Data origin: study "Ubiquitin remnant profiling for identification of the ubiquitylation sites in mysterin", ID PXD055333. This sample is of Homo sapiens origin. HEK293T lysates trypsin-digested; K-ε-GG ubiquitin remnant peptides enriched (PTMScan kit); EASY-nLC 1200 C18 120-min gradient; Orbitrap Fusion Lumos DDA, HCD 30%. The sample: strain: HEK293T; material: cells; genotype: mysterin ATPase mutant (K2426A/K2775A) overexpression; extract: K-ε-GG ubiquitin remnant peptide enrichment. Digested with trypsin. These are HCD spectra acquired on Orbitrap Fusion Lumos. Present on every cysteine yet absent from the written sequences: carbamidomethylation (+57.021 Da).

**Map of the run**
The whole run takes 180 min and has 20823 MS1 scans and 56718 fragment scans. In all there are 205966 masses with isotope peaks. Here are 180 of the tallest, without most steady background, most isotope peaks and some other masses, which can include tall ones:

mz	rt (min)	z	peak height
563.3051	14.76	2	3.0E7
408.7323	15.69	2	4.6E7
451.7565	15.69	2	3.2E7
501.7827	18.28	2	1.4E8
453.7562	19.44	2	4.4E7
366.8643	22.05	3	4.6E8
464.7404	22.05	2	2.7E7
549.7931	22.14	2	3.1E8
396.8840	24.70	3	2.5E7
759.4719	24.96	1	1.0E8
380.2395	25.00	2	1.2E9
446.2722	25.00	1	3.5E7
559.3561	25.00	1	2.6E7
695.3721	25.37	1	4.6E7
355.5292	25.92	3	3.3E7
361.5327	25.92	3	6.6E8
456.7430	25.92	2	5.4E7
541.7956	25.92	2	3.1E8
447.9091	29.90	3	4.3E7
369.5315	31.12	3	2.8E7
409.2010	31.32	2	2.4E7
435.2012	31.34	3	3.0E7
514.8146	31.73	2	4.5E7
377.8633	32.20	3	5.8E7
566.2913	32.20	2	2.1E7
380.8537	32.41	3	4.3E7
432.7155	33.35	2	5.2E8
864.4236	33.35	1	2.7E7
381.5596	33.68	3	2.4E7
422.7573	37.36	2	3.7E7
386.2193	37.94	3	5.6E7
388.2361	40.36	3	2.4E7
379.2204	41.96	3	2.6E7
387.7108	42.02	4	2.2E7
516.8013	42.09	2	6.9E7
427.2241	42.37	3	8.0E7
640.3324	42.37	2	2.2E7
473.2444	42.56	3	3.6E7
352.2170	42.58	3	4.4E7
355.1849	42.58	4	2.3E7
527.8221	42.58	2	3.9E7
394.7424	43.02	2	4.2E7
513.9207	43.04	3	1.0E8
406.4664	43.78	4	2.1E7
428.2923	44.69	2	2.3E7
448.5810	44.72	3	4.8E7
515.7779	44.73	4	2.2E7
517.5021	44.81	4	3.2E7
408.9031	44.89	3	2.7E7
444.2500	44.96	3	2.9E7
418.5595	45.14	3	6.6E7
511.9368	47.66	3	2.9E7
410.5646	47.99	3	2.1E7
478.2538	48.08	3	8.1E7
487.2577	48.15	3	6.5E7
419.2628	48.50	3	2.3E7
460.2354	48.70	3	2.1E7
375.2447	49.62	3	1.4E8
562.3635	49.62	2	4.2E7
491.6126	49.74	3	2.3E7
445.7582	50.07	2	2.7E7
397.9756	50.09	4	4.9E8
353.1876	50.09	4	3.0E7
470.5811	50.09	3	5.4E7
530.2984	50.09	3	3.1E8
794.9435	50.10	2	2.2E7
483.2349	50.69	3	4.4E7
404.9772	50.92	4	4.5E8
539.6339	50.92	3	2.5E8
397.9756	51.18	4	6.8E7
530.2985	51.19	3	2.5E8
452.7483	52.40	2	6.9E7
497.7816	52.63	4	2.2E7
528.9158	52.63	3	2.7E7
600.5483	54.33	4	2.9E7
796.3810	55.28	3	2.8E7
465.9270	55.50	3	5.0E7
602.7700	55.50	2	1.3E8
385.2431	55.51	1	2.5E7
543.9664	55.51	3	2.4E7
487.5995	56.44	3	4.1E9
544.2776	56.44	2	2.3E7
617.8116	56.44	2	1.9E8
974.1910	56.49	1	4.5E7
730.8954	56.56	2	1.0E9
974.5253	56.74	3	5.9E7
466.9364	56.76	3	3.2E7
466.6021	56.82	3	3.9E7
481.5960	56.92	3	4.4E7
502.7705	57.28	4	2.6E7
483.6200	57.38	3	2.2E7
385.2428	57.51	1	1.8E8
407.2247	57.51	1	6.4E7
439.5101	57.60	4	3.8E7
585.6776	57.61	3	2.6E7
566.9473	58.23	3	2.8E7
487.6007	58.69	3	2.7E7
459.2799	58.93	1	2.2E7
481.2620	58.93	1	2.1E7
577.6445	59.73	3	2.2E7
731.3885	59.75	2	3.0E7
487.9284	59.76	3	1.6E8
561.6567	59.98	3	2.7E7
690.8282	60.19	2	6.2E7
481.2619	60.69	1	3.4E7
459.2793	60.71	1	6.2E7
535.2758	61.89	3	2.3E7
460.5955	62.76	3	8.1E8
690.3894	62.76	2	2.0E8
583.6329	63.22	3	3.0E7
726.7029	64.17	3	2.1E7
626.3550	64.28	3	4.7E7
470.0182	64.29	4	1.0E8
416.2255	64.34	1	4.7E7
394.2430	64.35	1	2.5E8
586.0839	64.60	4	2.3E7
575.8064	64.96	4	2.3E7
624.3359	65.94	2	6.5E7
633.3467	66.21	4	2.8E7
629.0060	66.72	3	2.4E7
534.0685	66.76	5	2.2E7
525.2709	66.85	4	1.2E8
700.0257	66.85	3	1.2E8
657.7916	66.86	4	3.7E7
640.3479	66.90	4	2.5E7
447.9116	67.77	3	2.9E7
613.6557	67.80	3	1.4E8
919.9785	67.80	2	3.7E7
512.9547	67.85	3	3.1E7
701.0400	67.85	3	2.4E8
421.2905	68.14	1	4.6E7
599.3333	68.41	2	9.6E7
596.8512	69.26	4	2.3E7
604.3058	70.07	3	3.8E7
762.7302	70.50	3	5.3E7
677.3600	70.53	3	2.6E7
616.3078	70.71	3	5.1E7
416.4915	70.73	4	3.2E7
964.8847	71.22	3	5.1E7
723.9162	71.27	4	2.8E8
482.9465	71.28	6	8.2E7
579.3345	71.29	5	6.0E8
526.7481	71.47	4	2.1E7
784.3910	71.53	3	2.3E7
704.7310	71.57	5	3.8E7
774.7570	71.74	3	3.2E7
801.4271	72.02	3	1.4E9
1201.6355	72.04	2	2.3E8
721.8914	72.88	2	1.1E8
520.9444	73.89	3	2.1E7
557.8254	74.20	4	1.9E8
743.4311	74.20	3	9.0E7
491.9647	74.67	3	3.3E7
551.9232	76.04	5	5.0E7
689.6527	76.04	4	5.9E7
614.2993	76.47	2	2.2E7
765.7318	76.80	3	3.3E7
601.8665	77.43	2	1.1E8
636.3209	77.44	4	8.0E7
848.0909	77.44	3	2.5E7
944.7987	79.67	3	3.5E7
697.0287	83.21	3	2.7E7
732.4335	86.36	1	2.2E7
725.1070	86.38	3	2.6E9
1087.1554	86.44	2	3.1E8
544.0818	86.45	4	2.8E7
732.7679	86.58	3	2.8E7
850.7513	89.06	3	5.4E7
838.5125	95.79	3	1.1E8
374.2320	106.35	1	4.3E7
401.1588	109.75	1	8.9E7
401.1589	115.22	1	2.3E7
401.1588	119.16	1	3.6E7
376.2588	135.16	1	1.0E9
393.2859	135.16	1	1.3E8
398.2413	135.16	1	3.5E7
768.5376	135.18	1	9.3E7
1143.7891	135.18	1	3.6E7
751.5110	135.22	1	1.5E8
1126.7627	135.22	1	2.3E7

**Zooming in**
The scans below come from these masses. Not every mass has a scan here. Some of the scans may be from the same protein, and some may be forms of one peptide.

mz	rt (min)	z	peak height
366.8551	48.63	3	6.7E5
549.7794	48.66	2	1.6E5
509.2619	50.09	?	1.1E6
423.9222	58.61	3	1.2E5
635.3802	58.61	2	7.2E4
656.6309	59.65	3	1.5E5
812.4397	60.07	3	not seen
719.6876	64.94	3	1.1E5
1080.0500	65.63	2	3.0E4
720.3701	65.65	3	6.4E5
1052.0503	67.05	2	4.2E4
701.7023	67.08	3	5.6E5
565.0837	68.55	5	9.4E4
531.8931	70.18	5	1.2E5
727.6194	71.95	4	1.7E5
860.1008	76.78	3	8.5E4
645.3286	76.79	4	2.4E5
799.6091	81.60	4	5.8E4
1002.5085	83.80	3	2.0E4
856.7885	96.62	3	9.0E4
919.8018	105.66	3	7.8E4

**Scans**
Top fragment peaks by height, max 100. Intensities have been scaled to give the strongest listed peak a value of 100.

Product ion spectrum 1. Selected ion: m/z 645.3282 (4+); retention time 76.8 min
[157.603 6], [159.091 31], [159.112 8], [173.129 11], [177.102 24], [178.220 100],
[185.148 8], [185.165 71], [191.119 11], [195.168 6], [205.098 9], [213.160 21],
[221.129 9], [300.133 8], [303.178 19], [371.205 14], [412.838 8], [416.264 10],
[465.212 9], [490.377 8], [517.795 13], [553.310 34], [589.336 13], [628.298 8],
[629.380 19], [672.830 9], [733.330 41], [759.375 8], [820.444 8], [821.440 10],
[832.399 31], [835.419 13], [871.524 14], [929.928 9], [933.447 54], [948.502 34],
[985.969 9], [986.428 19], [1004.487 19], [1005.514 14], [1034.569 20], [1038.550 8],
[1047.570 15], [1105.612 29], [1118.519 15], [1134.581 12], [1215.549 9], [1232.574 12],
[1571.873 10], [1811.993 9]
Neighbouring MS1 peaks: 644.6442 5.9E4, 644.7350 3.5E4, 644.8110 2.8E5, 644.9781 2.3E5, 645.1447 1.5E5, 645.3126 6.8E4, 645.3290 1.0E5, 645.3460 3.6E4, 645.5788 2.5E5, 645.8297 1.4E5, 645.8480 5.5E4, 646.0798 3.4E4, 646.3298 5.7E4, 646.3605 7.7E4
Ranked matches:
1) IVGAPMHDLLLWNNATVTTCHSK, 0.90
From: C-1-tetrahydrofolate synthase, cytoplasmic (MTHFD1, P11586)
Interpreted peaks: [(371.205, "y3 +HSK"), (733.330, "y6 +TTC"), (832.399, "y7 +V"), (933.447, "y8 +T"), (1004.487, "y9 +A"), (1118.519, "y10 +N"), (1232.574, "y11 +N"), (213.160, "b2 +IV"), (1047.570, "b10"), (177.102, "y3-H2O++"), (1215.549, "y11-NH3"), (185.165, "a2"), (300.133, "int(NNA)"), (159.091, "imm(W)")]

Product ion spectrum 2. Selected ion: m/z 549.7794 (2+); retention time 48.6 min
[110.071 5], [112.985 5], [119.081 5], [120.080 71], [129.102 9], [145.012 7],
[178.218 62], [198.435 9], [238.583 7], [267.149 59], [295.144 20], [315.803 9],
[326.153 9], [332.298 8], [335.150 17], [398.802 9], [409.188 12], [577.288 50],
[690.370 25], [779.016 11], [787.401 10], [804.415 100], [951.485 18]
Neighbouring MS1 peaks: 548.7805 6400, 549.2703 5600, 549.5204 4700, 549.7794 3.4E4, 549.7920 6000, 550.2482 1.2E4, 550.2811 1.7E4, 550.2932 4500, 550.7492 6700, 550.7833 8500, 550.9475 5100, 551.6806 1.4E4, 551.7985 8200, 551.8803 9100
Ranked matches:
1) FFNIK[GG]CR, 0.99
From: C-1-tetrahydrofolate synthase, cytoplasmic (MTHFD1, P11586) (or a close relative)
Interpreted peaks: [(335.150, "y2 +CR"), (577.288, "y3 +K[GG]"), (690.370, "y4 +I"), (804.415, "y5 +N"), (951.485, "y6 +F"), (295.144, "b2 +FF"), (409.188, "b3 +N"), (267.149, "a2"), (120.080, "imm(F)")]

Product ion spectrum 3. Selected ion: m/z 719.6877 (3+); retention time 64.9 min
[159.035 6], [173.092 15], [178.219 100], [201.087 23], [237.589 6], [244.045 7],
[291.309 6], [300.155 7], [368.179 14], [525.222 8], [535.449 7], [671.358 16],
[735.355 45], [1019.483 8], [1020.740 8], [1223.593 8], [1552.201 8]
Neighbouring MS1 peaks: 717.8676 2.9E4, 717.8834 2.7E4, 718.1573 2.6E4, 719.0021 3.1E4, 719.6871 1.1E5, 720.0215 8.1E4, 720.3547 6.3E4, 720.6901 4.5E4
Ranked matches:
1) AEVYTK[GG]QGFGNLPICM[Oxidation]AK, 0.90
From: C-1-tetrahydrofolate synthase, cytoplasmic (MTHFD1, P11586)
Interpreted peaks: [(525.222, "y4"), (735.355, "y6 +PI"), (368.179, "y6++"), (1223.593, "y11"), (201.087, "b2 +AE"), (300.155, "b3 +V"), (671.358, "y6-CH4SO"), (173.092, "a2")]

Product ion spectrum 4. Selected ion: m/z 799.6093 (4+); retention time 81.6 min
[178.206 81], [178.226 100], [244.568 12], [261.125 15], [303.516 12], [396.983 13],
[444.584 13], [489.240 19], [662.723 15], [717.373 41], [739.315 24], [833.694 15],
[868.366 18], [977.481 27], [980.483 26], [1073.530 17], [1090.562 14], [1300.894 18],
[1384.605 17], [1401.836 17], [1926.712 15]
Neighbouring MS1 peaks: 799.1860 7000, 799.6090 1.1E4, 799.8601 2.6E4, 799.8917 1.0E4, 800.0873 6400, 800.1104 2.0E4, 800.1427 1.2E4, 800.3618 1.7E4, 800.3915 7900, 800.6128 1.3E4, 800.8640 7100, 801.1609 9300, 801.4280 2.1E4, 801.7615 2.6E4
Ranked matches: no confident match

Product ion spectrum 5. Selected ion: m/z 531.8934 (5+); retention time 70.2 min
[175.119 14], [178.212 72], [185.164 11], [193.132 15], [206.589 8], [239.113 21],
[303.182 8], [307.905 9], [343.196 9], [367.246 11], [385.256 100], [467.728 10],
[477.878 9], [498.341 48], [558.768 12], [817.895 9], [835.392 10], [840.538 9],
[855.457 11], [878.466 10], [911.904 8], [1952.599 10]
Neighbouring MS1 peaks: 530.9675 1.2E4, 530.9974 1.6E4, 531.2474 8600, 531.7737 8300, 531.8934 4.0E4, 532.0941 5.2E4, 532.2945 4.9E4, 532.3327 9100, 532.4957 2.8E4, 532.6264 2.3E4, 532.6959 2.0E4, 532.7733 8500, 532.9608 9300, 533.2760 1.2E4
Ranked matches:
1) THLSLSHNPEQK[GG]GVPTGFILPIR, 0.60
From: C-1-tetrahydrofolate synthase, cytoplasmic (MTHFD1, P11586), if the peptide is right
Interpreted peaks: [(175.119, "y1 +R"), (385.256, "y3 +PI"), (193.132, "y3++"), (498.341, "y4 +L"), (239.113, "b2 +TH"), (558.768, "b10++"), (367.246, "y3-H2O")]

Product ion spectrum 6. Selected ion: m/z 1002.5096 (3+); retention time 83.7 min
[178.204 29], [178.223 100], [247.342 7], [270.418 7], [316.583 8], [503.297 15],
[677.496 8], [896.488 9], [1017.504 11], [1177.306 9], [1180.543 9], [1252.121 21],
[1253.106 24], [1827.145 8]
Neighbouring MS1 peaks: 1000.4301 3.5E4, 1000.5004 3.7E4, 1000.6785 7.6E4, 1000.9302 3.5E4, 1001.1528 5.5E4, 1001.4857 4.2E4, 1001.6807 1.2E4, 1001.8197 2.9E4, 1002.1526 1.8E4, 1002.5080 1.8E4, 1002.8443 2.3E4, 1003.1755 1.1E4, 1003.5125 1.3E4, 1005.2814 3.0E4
Ranked matches:
1) FIK[GG]PLSNAYHELAQVYSTNNPSELR, 0.60
From: COP9 signalosome complex subunit 3 (COPS3, Q9UNS2), if the peptide is right
Interpreted peaks: [(1017.504, "y9"), (1180.543, "y10 +Y"), (1252.121, "y22++"), (503.297, "b3 +FIK[GG]"), (896.488, "b7-H2O")]

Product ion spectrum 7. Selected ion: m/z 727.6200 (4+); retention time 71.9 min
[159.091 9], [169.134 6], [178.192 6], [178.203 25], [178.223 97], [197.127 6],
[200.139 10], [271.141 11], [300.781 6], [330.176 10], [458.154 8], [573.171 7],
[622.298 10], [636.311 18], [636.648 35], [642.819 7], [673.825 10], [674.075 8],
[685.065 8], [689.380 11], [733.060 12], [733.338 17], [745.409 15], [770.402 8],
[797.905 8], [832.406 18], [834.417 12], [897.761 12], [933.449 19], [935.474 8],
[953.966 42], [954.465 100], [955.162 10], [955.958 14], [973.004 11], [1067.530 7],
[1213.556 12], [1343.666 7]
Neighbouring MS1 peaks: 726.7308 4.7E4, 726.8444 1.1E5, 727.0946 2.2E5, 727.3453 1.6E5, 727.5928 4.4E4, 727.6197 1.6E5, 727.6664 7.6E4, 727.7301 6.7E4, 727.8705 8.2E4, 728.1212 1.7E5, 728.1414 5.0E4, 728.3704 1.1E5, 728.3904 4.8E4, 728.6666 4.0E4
Against scan 1, this peptide measures about 329.17 Da heavier. Recurring here: scan 1's y6, y7 and y8.
Ranked matches:
1) SK[GG]IVGAPMHDLLLWNNATVTTCHSK, 0.60
From: C-1-tetrahydrofolate synthase, cytoplasmic (MTHFD1, P11586), if the peptide is right
Interpreted peaks: [(733.338, "y6"), (832.406, "y7 +V"), (933.449, "y8 +T"), (330.176, "b2 +SK[GG]"), (745.409, "b13++"), (159.091, "imm(W)")]

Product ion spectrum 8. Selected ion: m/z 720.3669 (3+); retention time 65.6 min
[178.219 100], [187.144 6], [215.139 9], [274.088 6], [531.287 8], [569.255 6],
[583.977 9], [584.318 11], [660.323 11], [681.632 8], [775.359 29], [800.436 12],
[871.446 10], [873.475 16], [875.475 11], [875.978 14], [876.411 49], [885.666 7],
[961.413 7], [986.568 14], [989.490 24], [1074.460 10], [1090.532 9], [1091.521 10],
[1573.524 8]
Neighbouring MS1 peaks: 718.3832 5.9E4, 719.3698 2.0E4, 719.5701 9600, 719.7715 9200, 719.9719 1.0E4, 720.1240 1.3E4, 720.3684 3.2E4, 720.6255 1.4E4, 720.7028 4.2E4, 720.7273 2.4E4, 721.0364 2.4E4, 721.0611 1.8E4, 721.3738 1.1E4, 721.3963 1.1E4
Ranked matches:
1) LGIEK[GG]TDPTTLTDEEINR, 0.90
From: C-1-tetrahydrofolate synthase, cytoplasmic (MTHFD1, P11586)
Interpreted peaks: [(531.287, "y4"), (660.323, "y5 +E"), (775.359, "y6 +D"), (876.411, "y7 +T"), (989.490, "y8 +L"), (1090.532, "y9 +T"), (871.446, "b7")]

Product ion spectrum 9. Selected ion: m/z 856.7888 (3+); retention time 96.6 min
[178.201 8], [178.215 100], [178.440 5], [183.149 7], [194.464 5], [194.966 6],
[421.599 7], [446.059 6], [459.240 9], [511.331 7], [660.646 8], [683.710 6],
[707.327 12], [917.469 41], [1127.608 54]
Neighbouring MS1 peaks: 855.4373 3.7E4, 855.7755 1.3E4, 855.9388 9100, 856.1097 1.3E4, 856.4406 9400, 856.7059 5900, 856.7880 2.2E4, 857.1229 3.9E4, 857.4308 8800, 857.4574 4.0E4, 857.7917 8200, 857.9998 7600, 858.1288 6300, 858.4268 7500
Ranked matches:
1) ETNELLK[GG]ELGSLPLPLSTSEQR, 0.60
From: Syntaxin-12 (STX12, Q86Y82), if the peptide is right
Interpreted peaks: [(707.327, "y6"), (917.469, "y8 +PL"), (459.240, "y8++"), (1127.608, "y10 +PL")]

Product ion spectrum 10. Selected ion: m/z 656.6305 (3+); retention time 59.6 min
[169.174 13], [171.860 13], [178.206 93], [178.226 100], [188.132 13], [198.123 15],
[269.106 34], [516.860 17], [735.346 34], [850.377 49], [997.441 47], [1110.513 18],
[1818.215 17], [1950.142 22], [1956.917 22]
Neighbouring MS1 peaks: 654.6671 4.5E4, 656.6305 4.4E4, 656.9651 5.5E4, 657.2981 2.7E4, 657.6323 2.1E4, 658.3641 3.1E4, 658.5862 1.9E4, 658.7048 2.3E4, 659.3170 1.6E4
Ranked matches:
1) MHESMK[GG]LFDSICNNK, 0.90
From: Guanine nucleotide-binding protein G(i) subunit alpha-3 (GNAI3, P08754) (or a close relative)
Interpreted peaks: [(735.346, "y6"), (850.377, "y7 +D"), (997.441, "y8 +F"), (1110.513, "y9 +L"), (269.106, "b2 +MH")]

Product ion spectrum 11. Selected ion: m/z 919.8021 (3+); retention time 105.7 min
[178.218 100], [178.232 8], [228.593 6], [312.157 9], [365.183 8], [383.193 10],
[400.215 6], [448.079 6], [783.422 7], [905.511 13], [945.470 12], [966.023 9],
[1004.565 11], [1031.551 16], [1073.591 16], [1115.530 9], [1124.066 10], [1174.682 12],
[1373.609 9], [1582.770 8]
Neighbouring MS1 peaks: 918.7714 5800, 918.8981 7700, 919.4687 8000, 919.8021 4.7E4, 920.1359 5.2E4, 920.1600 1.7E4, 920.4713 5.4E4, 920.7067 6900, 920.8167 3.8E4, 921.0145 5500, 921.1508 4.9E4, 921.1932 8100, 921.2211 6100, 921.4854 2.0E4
Ranked matches:
1) [Gln->pyro-Glu]-QLSAQGQMTQLCELINK[GG]SGELLAK, 0.85
From: COP9 signalosome complex subunit 3 (COPS3, Q9UNS2)
Interpreted peaks: [(1073.591, "y9"), (966.023, "y16++"), (1031.551, "y17++ +M"), (1124.066, "y19++ +GQ"), (312.157, "b3 +[Gln->pyro-Glu]-QLS"), (383.193, "b4 +A"), (365.183, "b4-H2O")]

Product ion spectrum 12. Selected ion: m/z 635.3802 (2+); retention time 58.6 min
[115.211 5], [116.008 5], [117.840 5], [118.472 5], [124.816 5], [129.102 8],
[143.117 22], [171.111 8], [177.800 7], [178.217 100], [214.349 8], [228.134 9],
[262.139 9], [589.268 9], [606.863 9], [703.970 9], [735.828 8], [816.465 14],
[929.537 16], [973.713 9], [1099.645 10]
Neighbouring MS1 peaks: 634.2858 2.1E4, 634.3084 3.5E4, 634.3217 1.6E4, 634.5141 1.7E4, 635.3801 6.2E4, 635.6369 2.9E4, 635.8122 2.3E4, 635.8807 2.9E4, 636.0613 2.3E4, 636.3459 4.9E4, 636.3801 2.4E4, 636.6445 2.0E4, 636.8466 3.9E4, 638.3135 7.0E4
Ranked matches:
1) GIGILK[GG]QAIDK, 0.99
From: COP9 signalosome complex subunit 3 (COPS3, Q9UNS2)
Interpreted peaks: [(262.139, "y2 +DK"), (816.465, "y6"), (929.537, "y7 +L"), (1099.645, "y9 +GI"), (606.863, "y10++ +I"), (171.111, "b2 +GI"), (228.134, "b3 +G"), (129.102, "y1-H2O"), (143.117, "a2")]

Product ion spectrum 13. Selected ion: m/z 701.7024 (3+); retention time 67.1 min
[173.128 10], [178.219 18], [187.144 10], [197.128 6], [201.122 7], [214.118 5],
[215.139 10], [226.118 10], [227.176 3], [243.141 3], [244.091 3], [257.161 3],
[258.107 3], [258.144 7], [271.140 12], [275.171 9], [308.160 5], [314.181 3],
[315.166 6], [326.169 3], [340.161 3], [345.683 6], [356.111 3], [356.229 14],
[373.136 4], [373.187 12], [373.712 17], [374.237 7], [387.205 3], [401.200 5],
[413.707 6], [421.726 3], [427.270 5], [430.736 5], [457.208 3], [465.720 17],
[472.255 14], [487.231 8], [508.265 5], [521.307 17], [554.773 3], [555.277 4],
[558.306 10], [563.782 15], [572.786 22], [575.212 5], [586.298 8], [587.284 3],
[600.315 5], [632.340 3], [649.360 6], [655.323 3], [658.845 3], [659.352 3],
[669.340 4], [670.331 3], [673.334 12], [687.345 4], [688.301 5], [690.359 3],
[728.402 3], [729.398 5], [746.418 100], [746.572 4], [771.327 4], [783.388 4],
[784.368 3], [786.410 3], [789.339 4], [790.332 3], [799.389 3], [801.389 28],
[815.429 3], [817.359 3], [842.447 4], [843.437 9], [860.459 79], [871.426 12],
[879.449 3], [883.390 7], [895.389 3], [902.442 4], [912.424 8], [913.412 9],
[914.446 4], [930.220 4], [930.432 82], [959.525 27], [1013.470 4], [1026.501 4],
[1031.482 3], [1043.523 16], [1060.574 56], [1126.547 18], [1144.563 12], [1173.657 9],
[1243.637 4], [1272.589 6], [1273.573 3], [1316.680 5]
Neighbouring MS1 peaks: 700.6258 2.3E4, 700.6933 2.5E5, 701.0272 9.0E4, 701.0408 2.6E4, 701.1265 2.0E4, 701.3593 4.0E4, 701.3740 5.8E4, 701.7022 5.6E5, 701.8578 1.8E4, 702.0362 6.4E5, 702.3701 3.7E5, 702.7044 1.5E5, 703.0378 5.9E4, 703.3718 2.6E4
Ranked matches:
1) LK[GG]AMDQEITVNPQFVQK, 0.99
From: COP9 signalosome complex subunit 3 (COPS3, Q9UNS2)
Interpreted peaks: [(275.171, "y2 +QK"), (374.237, "y3 +V"), (521.307, "y4 +F"), (649.360, "y5 +Q"), (746.418, "y6 +P"), (373.712, "y6++"), (860.459, "y7 +N"), (430.736, "y7++"), (959.525, "y8 +V"), (1060.574, "y9 +T"), (1173.657, "y10 +I"), (356.229, "b2 +LK[GG]"), (427.270, "b3 +A"), (558.306, "b4 +M"), (673.334, "b5 +D"), (801.389, "b6 +Q"), (401.200, "b6++"), (930.432, "b7 +E"), (465.720, "b7++"), (1043.523, "b8 +I"), (1144.563, "b9 +T"), (572.786, "b9++"), (1243.637, "b10 +V"), (257.161, "y2-H2O"), (258.144, "y2-NH3"), (632.340, "y5-NH3"), (729.398, "y6-NH3"), (843.437, "y7-NH3"), (271.140, "b4-NH3++"), (655.323, "b5-H2O"), (783.388, "b6-H2O"), (784.368, "b6-NH3"), (912.424, "b7-H2O"), (913.412, "b7-NH3"), (457.208, "b7-NH3++"), (1026.501, "b8-NH3"), (1126.547, "b9-H2O"), (563.782, "b9-H2O++"), (670.331, "b11-H2O++"), (902.442, "a7"), (173.128, "int(TV-CO)"), (187.144, "int(IT-CO)"), (197.128, "int(IT-H2O)"), (201.122, "int(TV)"), (214.118, "int(VN)"), (215.139, "int(IT)"), (226.118, "int(PQ)"), (244.091, "int(DQ)"), (258.107, "int(QE)"), (314.181, "int(K[GG]A)"), (315.166, "int(TVN)"), (340.161, "int(NPQ)"), (373.136, "int(DQE)"), (373.187, "int(PQF)"), (472.255, "int(PQFV)"), (487.231, "int(NPQF)"), (600.315, "int(PQFVQ)")]

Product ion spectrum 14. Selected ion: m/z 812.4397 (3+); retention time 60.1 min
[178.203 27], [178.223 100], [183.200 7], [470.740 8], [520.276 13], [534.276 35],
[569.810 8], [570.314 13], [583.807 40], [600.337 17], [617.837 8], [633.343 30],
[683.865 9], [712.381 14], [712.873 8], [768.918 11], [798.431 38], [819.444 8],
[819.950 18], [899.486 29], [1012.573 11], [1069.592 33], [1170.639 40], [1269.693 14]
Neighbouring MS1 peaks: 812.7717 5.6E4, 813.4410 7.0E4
Ranked matches:
1) HRPDGK[GG]YVVVTGITPTPLGEGK, 0.90
From: C-1-tetrahydrofolate synthase, cytoplasmic (MTHFD1, P11586)
Interpreted peaks: [(600.337, "y6"), (798.431, "y8 +PT"), (899.486, "y9 +T"), (1012.573, "y10 +I"), (1069.592, "y11 +G"), (1170.639, "y12 +T"), (1269.693, "y13 +V"), (534.276, "b8++"), (583.807, "b9++ +V"), (633.343, "b10++ +V"), (683.865, "b11++ +T"), (712.381, "b12++ +G"), (768.918, "b13++ +I"), (819.444, "b14++ +T")]

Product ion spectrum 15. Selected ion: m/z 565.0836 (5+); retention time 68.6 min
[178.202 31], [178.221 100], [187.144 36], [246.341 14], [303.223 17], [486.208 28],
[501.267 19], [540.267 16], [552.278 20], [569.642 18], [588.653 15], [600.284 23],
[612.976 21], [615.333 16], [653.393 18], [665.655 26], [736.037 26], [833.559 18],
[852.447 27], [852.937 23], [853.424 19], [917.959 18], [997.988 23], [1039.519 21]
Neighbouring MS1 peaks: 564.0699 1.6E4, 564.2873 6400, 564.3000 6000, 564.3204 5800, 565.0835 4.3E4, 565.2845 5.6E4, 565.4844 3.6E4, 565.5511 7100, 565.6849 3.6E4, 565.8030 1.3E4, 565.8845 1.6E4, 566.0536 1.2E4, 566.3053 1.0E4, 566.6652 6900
Ranked matches:
1) QGFGNLPICMAK[GG]THLSLSHNPEQK, 0.60
From: C-1-tetrahydrofolate synthase, cytoplasmic (MTHFD1, P11586), if the peptide is right
Interpreted peaks: [(501.267, "y4"), (1039.519, "y9"), (852.447, "y14++"), (917.959, "y15++ +M"), (997.988, "y16++ +C"), (665.655, "y16+++"), (486.208, "b5-H2O"), (600.284, "b6-NH3")]

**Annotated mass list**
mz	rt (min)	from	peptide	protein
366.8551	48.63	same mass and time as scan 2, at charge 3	FFNIK[GG]CR	MTHFD1 (or a close relative)
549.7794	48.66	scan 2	FFNIK[GG]CR	MTHFD1 (or a close relative)
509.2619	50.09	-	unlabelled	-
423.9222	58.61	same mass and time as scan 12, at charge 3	GIGILK[GG]QAIDK	COPS3
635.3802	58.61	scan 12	GIGILK[GG]QAIDK	COPS3
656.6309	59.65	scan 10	MHESMK[GG]LFDSICNNK	GNAI3 (or a close relative)
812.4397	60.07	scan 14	HRPDGK[GG]YVVVTGITPTPLGEGK	MTHFD1
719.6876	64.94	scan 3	AEVYTK[GG]QGFGNLPICM[Oxidation]AK	MTHFD1
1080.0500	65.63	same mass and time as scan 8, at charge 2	LGIEK[GG]TDPTTLTDEEINR	MTHFD1
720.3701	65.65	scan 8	LGIEK[GG]TDPTTLTDEEINR	MTHFD1
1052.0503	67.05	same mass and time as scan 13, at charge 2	LK[GG]AMDQEITVNPQFVQK	COPS3
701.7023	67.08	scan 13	LK[GG]AMDQEITVNPQFVQK	COPS3
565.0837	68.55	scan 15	QGFGNLPICMAK[GG]THLSLSHNPEQK (uncertain)	MTHFD1, if the peptide is right
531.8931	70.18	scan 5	THLSLSHNPEQK[GG]GVPTGFILPIR (uncertain)	MTHFD1, if the peptide is right
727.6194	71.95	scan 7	SK[GG]IVGAPMHDLLLWNNATVTTCHSK (uncertain)	MTHFD1, if the peptide is right
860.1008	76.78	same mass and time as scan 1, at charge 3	IVGAPMHDLLLWNNATVTTCHSK	MTHFD1
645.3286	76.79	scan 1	IVGAPMHDLLLWNNATVTTCHSK	MTHFD1
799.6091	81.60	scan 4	unlabelled	-
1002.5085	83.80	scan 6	FIK[GG]PLSNAYHELAQVYSTNNPSELR (uncertain)	COPS3, if the peptide is right
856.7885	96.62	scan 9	ETNELLK[GG]ELGSLPLPLSTSEQR (uncertain)	STX12, if the peptide is right
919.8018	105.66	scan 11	[Gln->pyro-Glu]-QLSAQGQMTQLCELINK[GG]SGELLAK	COPS3

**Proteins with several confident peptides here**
- Scans 1, 2, 3, 8 and 14: 5 peptides of C-1-tetrahydrofolate synthase, cytoplasmic (MTHFD1, P11586). These scans cover residues 176-198, 365-386, 500-517, 680-686 and 849-866 of its 935 residues. 1 of the peptides could also come from a close relative. Scans 5, 7 and 15 may belong here too.
- Scans 11, 12 and 13: 3 peptides of COP9 signalosome complex subunit 3 (COPS3, Q9UNS2). These scans cover residues 14-37, 120-130 and 390-406 of its 423 residues. Scan 6 may belong here too.